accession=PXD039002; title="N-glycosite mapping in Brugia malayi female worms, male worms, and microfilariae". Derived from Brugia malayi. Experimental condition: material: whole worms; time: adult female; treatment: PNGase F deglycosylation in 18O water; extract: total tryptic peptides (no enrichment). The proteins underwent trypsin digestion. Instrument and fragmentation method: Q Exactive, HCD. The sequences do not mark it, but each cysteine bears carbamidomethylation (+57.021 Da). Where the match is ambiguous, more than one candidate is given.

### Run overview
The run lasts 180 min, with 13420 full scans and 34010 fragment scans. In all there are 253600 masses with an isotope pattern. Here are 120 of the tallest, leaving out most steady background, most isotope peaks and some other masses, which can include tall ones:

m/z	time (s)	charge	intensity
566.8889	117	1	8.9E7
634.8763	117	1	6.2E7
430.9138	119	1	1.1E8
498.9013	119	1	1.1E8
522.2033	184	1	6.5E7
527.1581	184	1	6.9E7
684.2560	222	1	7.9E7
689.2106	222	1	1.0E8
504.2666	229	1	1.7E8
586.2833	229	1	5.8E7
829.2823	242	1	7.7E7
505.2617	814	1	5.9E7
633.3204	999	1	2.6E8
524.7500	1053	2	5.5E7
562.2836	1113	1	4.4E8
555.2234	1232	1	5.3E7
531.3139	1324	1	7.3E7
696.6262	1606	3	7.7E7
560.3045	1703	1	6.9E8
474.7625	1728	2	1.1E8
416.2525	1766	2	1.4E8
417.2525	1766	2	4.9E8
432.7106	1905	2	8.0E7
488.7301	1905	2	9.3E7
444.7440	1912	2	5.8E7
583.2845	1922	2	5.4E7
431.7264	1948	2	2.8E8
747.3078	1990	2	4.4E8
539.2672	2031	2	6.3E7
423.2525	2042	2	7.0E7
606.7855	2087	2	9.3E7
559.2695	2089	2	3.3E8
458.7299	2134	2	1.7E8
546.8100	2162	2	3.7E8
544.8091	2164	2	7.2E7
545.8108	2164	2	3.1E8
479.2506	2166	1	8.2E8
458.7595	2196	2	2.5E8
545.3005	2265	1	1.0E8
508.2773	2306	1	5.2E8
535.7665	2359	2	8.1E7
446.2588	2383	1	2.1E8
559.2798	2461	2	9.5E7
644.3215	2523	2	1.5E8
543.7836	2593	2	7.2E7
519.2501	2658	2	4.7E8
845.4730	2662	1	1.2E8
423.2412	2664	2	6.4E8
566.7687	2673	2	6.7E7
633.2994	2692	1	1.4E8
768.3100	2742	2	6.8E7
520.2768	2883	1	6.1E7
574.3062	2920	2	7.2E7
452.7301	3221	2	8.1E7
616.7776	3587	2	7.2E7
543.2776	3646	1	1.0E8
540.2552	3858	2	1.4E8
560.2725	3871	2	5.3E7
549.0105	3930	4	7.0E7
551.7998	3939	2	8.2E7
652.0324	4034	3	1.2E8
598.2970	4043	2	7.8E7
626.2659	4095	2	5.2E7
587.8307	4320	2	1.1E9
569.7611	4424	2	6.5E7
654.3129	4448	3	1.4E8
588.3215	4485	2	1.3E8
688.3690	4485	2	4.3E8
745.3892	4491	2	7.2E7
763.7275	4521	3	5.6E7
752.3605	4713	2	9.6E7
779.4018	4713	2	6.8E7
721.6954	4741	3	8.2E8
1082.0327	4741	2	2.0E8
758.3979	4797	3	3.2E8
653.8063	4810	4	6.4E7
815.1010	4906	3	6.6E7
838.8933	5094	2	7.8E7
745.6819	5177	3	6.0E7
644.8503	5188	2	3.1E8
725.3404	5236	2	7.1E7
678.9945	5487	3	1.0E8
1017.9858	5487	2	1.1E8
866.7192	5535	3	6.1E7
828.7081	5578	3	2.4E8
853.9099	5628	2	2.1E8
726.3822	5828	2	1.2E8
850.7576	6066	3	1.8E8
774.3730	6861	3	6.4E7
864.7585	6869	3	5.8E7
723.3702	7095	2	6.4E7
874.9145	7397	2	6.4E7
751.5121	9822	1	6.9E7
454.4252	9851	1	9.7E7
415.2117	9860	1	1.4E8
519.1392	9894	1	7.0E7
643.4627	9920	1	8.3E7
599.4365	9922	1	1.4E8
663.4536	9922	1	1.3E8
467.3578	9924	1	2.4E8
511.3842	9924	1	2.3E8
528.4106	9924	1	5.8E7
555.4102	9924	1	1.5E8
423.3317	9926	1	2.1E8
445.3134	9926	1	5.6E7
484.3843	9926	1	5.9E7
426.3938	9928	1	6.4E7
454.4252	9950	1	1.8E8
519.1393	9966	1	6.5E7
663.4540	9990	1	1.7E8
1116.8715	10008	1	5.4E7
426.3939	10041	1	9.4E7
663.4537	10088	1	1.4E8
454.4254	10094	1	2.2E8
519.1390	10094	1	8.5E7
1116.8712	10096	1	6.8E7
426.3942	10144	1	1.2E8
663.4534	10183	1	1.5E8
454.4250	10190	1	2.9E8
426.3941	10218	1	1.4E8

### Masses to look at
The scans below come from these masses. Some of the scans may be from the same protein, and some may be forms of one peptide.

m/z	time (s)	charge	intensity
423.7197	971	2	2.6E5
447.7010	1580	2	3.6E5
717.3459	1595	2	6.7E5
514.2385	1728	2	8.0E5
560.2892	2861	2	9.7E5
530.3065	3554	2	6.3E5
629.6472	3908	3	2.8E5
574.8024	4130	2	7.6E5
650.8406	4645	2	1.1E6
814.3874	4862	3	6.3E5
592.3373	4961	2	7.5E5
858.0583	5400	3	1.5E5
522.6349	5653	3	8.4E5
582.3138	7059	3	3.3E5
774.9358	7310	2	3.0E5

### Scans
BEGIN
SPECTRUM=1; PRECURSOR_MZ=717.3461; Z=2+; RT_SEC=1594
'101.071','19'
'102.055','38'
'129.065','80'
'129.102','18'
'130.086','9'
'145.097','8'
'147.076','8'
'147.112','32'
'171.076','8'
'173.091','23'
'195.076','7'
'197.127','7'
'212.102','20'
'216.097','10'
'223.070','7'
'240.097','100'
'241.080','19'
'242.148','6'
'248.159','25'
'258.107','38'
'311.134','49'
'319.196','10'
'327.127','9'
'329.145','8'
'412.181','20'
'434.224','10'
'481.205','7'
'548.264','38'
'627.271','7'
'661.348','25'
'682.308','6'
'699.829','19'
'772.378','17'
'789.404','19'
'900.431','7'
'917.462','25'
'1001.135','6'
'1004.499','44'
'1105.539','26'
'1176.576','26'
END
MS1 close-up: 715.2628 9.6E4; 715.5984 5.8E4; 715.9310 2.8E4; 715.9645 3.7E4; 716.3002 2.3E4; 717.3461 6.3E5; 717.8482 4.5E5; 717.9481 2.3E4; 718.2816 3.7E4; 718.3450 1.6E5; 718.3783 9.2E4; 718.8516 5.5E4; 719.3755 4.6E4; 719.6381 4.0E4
Interpreted peaks:
Imm-Q: 101.071
a1: 102.055
y1-18: 129.102
y1-17: 130.086
internal AT-28: 145.097
y1: 147.112
internal AT: 173.091
internal SQ: 216.097
b2-18: 240.097
b2-17: 241.080
internal QL: 242.148
y2: 248.159
b2: 258.107
b3-18: 311.134
y3: 319.196
b3: 329.145
b4-18: 412.181
y4: 434.224
y5: 548.264
b6-18: 627.271
y6: 661.348
y7-17: 772.378
y7: 789.404
y8-17: 900.431
y8: 917.462
y9: 1004.499
y10: 1105.539
y11: 1176.576
Top hit: EQATSQQLNDATK (confident)

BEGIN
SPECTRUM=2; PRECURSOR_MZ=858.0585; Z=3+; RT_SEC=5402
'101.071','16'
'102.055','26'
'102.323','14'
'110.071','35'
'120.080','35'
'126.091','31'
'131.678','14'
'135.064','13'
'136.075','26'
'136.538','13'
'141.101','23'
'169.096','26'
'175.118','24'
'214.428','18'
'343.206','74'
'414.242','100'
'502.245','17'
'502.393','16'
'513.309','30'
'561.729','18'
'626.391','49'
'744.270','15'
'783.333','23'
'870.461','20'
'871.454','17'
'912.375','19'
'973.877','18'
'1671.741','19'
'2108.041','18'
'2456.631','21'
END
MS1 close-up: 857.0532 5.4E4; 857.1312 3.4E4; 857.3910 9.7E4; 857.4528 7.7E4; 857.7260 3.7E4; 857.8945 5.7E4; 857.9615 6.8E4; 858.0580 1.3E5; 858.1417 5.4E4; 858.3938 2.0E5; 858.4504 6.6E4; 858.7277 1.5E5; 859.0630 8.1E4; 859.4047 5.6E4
Interpreted peaks:
Imm-E: 102.055
Imm-H: 110.071
internal AP-28: 141.101
internal AP: 169.096
y1: 175.118
y3: 343.206
y4: 414.242
y5: 513.309
y6: 626.391
b7: 783.333
y8: 870.461
b8: 912.375
b18^2: 973.877
Top hit: TCDHVGIEGDEGSTMLEDIVAPAR (fairly confident)

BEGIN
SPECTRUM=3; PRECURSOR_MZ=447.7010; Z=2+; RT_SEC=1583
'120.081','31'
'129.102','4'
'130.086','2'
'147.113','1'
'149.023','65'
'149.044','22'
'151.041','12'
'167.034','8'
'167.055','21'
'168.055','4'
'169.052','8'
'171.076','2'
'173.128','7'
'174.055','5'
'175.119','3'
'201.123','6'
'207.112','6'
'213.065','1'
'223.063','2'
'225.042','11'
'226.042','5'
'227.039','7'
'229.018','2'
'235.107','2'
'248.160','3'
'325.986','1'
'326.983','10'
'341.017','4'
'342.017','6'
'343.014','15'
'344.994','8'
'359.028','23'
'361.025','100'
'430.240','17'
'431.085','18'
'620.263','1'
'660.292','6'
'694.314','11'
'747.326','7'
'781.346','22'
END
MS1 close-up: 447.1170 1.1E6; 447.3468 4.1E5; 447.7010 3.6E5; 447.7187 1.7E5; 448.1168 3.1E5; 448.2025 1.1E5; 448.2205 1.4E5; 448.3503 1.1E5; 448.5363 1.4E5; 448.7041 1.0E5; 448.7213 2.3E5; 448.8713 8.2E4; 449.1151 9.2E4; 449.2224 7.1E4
Interpreted peaks:
Imm-F: 120.081
y1: 175.119
a2: 207.112
b2: 235.107
y4: 430.240
y6: 660.292
y7: 747.326
Top hit: FSDDPASR (fairly confident)

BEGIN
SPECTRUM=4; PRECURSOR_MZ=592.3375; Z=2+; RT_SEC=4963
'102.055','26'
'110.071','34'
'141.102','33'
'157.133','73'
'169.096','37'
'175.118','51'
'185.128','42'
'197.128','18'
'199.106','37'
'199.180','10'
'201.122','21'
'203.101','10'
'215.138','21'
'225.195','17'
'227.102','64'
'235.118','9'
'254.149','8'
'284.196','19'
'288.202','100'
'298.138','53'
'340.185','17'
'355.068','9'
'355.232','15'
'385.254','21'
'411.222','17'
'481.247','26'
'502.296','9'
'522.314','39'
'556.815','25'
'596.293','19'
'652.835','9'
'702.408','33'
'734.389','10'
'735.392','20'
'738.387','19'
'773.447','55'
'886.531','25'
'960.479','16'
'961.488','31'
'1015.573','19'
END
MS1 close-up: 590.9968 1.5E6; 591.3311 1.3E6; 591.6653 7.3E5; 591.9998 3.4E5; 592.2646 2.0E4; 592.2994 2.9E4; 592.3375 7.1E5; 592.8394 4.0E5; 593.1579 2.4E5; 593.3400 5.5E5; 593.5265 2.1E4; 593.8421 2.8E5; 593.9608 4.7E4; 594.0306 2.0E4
Interpreted peaks:
Imm-E: 102.055
a2: 141.102
internal IA-28: 157.133
b2: 169.096
y1: 175.118
internal IA: 185.128
internal PE-28: 199.106
internal SI: 201.122
internal PE: 227.102
y2: 288.202
b3: 298.138
internal PEI: 340.185
b4: 411.222
y4: 502.296
y10^2: 556.815
y6: 702.408
y7: 773.447
y8: 886.531
y9: 1015.573
Top hit: APEIASIVDLR (confident)

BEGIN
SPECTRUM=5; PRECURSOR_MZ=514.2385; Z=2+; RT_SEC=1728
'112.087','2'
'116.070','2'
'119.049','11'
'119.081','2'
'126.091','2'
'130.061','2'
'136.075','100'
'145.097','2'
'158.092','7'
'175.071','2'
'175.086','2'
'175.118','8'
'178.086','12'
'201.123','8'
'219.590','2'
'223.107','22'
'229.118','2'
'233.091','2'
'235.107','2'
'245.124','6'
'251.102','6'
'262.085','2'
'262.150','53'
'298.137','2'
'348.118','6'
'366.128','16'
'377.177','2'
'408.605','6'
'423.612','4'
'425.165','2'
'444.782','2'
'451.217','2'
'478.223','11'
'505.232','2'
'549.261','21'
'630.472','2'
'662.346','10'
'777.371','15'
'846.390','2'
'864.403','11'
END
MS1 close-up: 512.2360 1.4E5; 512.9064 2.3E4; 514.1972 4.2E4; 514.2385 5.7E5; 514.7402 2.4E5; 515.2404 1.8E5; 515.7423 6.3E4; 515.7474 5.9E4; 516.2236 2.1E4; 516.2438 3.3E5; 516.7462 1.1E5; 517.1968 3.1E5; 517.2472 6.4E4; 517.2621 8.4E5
Interpreted peaks:
Imm-R-17: 112.087
Imm-Y: 136.075
y1-17: 158.092
y1: 175.118
internal DL-28: 201.123
a2: 223.107
internal DL: 229.118
b2-18: 233.091
y2-17: 245.124
b2: 251.102
y2: 262.150
b3-18: 348.118
b3: 366.128
y3: 377.177
y4: 478.223
p-18^2: 505.232
y5: 549.261
y6: 662.346
y7: 777.371
y8-18: 846.390
y8: 864.403
Top hit: YSDLATDSR (confident)

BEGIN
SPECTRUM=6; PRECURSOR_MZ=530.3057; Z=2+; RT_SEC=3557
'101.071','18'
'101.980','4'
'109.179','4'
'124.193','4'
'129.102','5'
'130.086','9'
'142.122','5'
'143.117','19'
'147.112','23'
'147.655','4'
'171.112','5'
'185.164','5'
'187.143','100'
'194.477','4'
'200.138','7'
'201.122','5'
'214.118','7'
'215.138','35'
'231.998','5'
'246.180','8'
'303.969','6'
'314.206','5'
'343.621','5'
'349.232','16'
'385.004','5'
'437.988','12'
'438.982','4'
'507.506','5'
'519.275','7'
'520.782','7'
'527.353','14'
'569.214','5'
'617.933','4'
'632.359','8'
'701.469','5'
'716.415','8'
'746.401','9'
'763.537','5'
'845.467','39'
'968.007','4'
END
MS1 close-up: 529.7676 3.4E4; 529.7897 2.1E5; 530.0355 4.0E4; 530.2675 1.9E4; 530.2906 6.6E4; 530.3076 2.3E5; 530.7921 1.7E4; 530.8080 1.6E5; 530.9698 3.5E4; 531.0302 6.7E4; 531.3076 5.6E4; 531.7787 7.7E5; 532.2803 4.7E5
Interpreted peaks:
y1-18: 129.102
y1-17: 130.086
internal AV-28: 143.117
y1: 147.112
internal AV: 171.112
a2: 187.143
internal LS: 201.122
internal VN: 214.118
b2: 215.138
y2: 246.180
b3: 314.206
y5: 519.275
y6: 632.359
y7: 746.401
y8: 845.467
Top hit: TIVNLSDAVK (confident)

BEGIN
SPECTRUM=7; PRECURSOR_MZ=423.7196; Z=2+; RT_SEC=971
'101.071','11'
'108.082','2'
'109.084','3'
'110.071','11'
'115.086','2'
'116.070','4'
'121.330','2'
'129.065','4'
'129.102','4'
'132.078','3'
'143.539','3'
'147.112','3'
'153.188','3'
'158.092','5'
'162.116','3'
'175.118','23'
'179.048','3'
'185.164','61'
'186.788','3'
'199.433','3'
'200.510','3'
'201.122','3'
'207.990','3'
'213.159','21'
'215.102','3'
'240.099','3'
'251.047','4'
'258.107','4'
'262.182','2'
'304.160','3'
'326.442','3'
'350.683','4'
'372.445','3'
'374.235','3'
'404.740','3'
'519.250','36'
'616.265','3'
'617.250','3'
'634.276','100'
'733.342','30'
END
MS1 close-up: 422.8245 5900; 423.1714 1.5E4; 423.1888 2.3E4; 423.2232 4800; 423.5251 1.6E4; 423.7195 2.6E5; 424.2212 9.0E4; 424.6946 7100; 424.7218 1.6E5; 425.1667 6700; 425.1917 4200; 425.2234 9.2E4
Interpreted peaks:
Imm-Q: 101.071
y1-17: 158.092
y1: 175.118
a2: 185.164
b2: 213.159
internal VD: 215.102
internal QE-18: 240.099
internal QE: 258.107
y2: 304.160
y4: 519.250
y5-18: 616.265
y5-17: 617.250
y5: 634.276
y6: 733.342
Top hit: IVDSQER (confident)

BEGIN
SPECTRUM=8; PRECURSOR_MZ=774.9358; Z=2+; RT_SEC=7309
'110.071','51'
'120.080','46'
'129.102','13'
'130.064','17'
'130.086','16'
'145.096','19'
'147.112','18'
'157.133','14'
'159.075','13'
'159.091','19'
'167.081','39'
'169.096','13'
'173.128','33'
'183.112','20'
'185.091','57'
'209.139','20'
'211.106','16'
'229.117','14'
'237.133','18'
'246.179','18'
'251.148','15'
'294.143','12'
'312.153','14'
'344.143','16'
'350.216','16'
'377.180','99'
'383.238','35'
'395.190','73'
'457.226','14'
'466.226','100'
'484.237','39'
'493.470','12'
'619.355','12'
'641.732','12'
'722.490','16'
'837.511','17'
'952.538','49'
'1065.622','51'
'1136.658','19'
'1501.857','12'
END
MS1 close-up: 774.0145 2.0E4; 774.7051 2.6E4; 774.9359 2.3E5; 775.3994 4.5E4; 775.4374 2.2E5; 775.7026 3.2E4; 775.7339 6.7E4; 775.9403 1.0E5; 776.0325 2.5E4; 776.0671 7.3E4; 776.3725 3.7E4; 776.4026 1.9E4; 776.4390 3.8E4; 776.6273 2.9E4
Interpreted peaks:
Imm-H: 110.071
y1-18: 129.102
y1-17: 130.086
y1: 147.112
a2: 183.112
internal HV-28: 209.139
b2: 211.106
internal LD: 229.117
internal HV: 237.133
y2: 246.179
internal LH: 251.148
b3-18: 294.143
b3: 312.153
internal LDD: 344.143
internal LHV: 350.216
y3: 383.238
b4-18: 395.190
internal LDDL: 457.226
b5-18: 466.226
b5: 484.237
y11^2: 619.355
y6: 722.490
y7: 837.511
y8: 952.538
y9: 1065.622
y10: 1136.658
Top hit: [Gln->pyro-Glu]-QVTTALDDLLLHVK (confident)

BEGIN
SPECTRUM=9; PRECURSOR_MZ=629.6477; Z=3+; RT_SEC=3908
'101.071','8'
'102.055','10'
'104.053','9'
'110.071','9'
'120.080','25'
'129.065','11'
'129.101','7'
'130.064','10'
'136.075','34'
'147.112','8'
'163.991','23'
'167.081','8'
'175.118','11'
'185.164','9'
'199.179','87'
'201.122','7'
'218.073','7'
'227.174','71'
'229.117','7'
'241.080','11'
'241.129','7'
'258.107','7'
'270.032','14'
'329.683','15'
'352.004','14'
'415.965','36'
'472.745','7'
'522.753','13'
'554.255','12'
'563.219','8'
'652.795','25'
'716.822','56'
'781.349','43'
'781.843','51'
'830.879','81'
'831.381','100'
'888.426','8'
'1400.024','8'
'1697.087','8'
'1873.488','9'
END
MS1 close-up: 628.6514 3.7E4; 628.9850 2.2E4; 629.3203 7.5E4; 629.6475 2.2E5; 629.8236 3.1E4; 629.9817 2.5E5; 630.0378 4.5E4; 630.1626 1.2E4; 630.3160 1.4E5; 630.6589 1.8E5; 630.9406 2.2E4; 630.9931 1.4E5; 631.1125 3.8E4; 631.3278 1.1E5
Interpreted peaks:
Imm-Q: 101.071
Imm-E: 102.055
Imm-M: 104.053
y1: 175.118
a2: 199.179
internal VE-28: 201.122
b2: 227.174
internal VE: 229.117
internal EQ: 258.107
y5^2: 329.683
y9^2: 522.753
y14^3: 554.255
y11^2: 652.795
y12^2: 716.822
y13^2: 781.349
y14^2: 830.879
y14^2 13C: 831.381
Top hit: LLVEQMEAEADRTPER (fairly confident)

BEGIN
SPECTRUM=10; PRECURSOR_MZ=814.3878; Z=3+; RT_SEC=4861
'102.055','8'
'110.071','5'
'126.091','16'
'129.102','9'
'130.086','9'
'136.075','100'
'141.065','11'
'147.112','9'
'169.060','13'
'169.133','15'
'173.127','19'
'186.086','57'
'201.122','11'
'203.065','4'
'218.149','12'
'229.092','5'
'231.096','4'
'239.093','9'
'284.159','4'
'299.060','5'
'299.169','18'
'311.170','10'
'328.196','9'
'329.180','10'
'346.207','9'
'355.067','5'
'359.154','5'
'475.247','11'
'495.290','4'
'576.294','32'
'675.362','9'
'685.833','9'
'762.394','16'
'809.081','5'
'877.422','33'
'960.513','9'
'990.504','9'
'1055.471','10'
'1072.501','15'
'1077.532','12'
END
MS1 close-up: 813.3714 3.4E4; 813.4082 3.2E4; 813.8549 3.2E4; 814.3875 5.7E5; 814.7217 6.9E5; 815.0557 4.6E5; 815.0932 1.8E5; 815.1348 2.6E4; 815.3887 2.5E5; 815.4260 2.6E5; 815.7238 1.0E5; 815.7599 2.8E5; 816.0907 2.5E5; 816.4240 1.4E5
Interpreted peaks:
Imm-E: 102.055
y1-18: 129.102
y1-17: 130.086
Imm-Y: 136.075
y1: 147.112
b2-17: 169.060
b2: 186.086
y2-17: 201.122
internal DS: 203.065
y2: 218.149
internal NN: 229.092
internal TE: 231.096
b3: 299.169
internal PVN: 311.170
y3-18: 328.196
y3-17: 329.180
y3: 346.207
internal TEQ: 359.154
y4: 475.247
b5: 495.290
y5: 576.294
y6: 675.362
y7: 762.394
y8: 877.422
y9: 990.504
b10-17: 1055.471
b10: 1072.501
y10: 1077.532
Top hit: ANLPVNNEGYYESLDSVTEQAK (confident)

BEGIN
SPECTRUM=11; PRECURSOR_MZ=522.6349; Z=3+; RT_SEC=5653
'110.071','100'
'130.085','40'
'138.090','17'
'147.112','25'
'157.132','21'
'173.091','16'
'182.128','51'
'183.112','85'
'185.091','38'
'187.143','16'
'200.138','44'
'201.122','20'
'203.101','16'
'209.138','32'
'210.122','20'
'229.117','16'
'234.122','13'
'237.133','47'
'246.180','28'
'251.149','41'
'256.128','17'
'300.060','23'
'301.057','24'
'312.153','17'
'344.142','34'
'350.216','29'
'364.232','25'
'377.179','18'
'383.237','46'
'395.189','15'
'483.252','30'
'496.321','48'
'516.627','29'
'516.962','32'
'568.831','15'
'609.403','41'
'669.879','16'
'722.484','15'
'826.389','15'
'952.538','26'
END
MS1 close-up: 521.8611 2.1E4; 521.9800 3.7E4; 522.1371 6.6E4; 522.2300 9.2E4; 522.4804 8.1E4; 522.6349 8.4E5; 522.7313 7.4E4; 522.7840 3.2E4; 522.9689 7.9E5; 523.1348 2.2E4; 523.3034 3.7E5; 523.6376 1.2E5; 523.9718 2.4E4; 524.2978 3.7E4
Relative to scan 8, this peptide measures about 17.03 Da heavier. The peaks in common include that scan's y1, y2, y3, y6 and y8.
Interpreted peaks:
Imm-H: 110.071
y1-17: 130.085
y1: 147.112
internal TA: 173.091
internal VT-18: 183.112
internal TT-18: 185.091
a2: 200.138
internal VT: 201.122
internal TT: 203.101
internal HV-28: 209.138
b2-18: 210.122
internal LD: 229.117
internal HV: 237.133
y2: 246.180
internal LH: 251.149
b3-17: 312.153
internal LDD: 344.142
internal LHV: 350.216
internal LLH: 364.232
y3: 383.237
b5-18: 483.252
y4: 496.321
p-18^3: 516.627
p-18^3 13C: 516.962
y10^2: 568.831
y5: 609.403
y12^2: 669.879
y6: 722.484
b8-18: 826.389
y8: 952.538
Top hit: QVTTALDDLLLHVK (confident)

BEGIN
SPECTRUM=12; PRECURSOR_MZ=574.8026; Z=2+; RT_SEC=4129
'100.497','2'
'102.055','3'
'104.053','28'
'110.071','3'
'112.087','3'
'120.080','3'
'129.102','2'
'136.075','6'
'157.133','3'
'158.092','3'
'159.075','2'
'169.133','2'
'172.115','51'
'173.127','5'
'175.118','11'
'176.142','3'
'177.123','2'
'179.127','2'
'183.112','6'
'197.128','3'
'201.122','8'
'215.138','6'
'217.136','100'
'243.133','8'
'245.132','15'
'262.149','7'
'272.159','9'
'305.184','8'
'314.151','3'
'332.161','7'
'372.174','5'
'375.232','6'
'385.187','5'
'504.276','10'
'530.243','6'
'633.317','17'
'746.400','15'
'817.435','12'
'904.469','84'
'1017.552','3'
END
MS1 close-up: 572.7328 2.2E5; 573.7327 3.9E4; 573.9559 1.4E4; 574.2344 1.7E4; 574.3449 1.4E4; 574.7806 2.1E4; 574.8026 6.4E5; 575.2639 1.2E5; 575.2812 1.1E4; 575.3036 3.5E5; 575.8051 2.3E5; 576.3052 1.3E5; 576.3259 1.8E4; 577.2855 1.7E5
Interpreted peaks:
Imm-E: 102.055
Imm-M: 104.053
Imm-R-17: 112.087
y1-17: 158.092
internal SA: 159.075
internal IS-28: 173.127
y1: 175.118
internal IS-18: 183.112
internal IS: 201.122
internal LE-28: 215.138
a2: 217.136
internal LE: 243.133
b2: 245.132
y2: 262.149
internal ISA: 272.159
b3-18: 314.151
b3: 332.161
internal LEE: 372.174
y3: 375.232
b4-18: 385.187
y4: 504.276
y5: 633.317
y6: 746.400
y7: 817.435
y8: 904.469
y9: 1017.552
Top hit: MISALEEISR (confident)

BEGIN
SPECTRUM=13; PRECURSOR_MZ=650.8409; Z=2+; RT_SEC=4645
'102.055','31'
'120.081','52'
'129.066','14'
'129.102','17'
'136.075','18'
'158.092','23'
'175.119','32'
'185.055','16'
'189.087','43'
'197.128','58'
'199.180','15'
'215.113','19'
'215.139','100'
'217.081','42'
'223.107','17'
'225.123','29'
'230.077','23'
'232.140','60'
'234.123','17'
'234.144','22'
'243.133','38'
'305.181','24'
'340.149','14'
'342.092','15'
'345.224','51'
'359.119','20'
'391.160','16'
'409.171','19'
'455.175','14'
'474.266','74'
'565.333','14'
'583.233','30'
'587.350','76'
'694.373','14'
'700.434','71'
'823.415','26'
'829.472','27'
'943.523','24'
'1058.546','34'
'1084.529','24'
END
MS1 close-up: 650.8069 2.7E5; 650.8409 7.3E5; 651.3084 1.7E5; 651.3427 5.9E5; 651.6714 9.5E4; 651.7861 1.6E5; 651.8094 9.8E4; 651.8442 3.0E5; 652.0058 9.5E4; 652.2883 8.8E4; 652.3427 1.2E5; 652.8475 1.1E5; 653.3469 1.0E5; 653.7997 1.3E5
Interpreted peaks:
a1: 102.055
y1-17: 158.092
y1: 175.119
y2-17: 215.113
a2: 215.139
b2-18: 225.123
internal DN: 230.077
y2: 232.140
b2: 243.133
b3-18: 340.149
y3: 345.224
internal DNE: 359.119
b4-17: 455.175
y4: 474.266
b5-18: 583.233
y5: 587.350
y6: 700.434
y7: 829.472
y8: 943.523
y9: 1058.546
Top hit: ELDNELIEIGR (confident)

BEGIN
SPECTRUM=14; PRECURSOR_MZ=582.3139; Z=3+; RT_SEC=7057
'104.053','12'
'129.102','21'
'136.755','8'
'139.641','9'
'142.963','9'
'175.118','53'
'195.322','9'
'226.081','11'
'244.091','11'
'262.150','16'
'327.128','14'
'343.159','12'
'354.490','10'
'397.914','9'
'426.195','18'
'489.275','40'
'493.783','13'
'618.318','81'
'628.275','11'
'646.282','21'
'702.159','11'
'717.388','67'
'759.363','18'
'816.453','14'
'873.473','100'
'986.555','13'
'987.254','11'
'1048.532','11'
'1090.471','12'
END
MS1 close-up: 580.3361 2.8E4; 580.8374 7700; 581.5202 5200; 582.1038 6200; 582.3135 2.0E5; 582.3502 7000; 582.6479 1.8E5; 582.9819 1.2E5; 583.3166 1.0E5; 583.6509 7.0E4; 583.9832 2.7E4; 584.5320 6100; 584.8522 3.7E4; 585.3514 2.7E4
Interpreted peaks:
Imm-M: 104.053
y1: 175.118
internal EN-18: 226.081
internal EN: 244.091
y2: 262.150
internal VEN: 343.159
y4: 489.275
y9^2: 493.783
y5: 618.318
b7-18: 628.275
b7: 646.282
y6: 717.388
b8: 759.363
y7: 816.453
y8: 873.473
y9: 986.555
Top hit: MASEAGVILGVVENISR (confident)

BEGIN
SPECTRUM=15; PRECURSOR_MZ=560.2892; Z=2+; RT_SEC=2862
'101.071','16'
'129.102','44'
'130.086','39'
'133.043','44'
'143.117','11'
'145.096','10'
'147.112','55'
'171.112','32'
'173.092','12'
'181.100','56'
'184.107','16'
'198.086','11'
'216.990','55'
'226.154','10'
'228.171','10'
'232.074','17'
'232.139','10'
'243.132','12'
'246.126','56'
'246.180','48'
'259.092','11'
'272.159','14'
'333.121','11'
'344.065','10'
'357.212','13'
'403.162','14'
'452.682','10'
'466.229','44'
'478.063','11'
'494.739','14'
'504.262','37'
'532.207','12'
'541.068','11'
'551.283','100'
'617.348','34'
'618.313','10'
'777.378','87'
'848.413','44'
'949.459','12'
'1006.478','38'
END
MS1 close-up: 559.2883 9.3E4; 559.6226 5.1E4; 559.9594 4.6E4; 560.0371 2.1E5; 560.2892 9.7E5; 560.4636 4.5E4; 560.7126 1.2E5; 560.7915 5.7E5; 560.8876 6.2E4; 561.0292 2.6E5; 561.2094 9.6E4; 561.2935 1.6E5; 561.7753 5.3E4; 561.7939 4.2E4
Interpreted peaks:
y1-18: 129.102
y1-17: 130.086
Imm-C(cam): 133.043
a2: 143.117
internal TA-28: 145.096
y1: 147.112
b2: 171.112
internal TA: 173.092
y2-18: 228.171
internal AC: 232.074
internal IE: 243.132
y2: 246.180
internal EE: 259.092
b3: 272.159
internal TAC: 333.121
y3-18: 357.212
internal CIE: 403.162
y8-18^2: 466.229
y9-18^2: 494.739
y4: 504.262
internal CIEE: 532.207
p-18^2: 551.283
y5: 617.348
y6: 777.378
y7: 848.413
y8: 949.459
y9: 1006.478
Top hit: LGTACIEEVK (confident)

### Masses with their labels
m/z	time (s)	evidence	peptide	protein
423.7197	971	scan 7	IVDSQER	bma-tln-1
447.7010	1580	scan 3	FSDDPASR	bma-tln-1
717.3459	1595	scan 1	EQATSQQLNDATK	bma-tln-1
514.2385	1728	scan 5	YSDLATDSR	bma-tln-1
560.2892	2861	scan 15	LGTACIEEVK	bma-tln-1
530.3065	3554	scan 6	TIVNLSDAVK	bma-tln-1
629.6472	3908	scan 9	LLVEQMEAEADRTPER	bma-tln-1
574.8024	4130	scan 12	MISALEEISR	bma-tln-1
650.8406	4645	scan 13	ELDNELIEIGR	bma-tln-1
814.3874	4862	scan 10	ANLPVNNEGYYESLDSVTEQAK	bma-tln-1
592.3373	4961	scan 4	APEIASIVDLR	bma-tln-1
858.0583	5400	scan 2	TCDHVGIEGDEGSTMLEDIVAPAR	bma-tln-1
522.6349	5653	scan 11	QVTTALDDLLLHVK	bma-tln-1
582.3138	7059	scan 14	MASEAGVILGVVENISR	bma-tln-1
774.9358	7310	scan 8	[Gln->pyro-Glu]-QVTTALDDLLLHVK	bma-tln-1

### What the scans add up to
- Scans 1, 2, 3, 4, 5, 6, 7, 8, 9, 10, 11, 12, 13, 14 and 15: 14 peptides of BMA-TLN-1, isoform a (bma-tln-1, A0A0J9Y905). These scans cover residues 424-447, 511-517, 551-558, 805-818, 866-881, 1090-1100, 1201-1213, 1244-1254, 1389-1410, 1824-1840, 1864-1873, 1897-1905, 1927-1936 and 2059-2068 of its 2542 residues.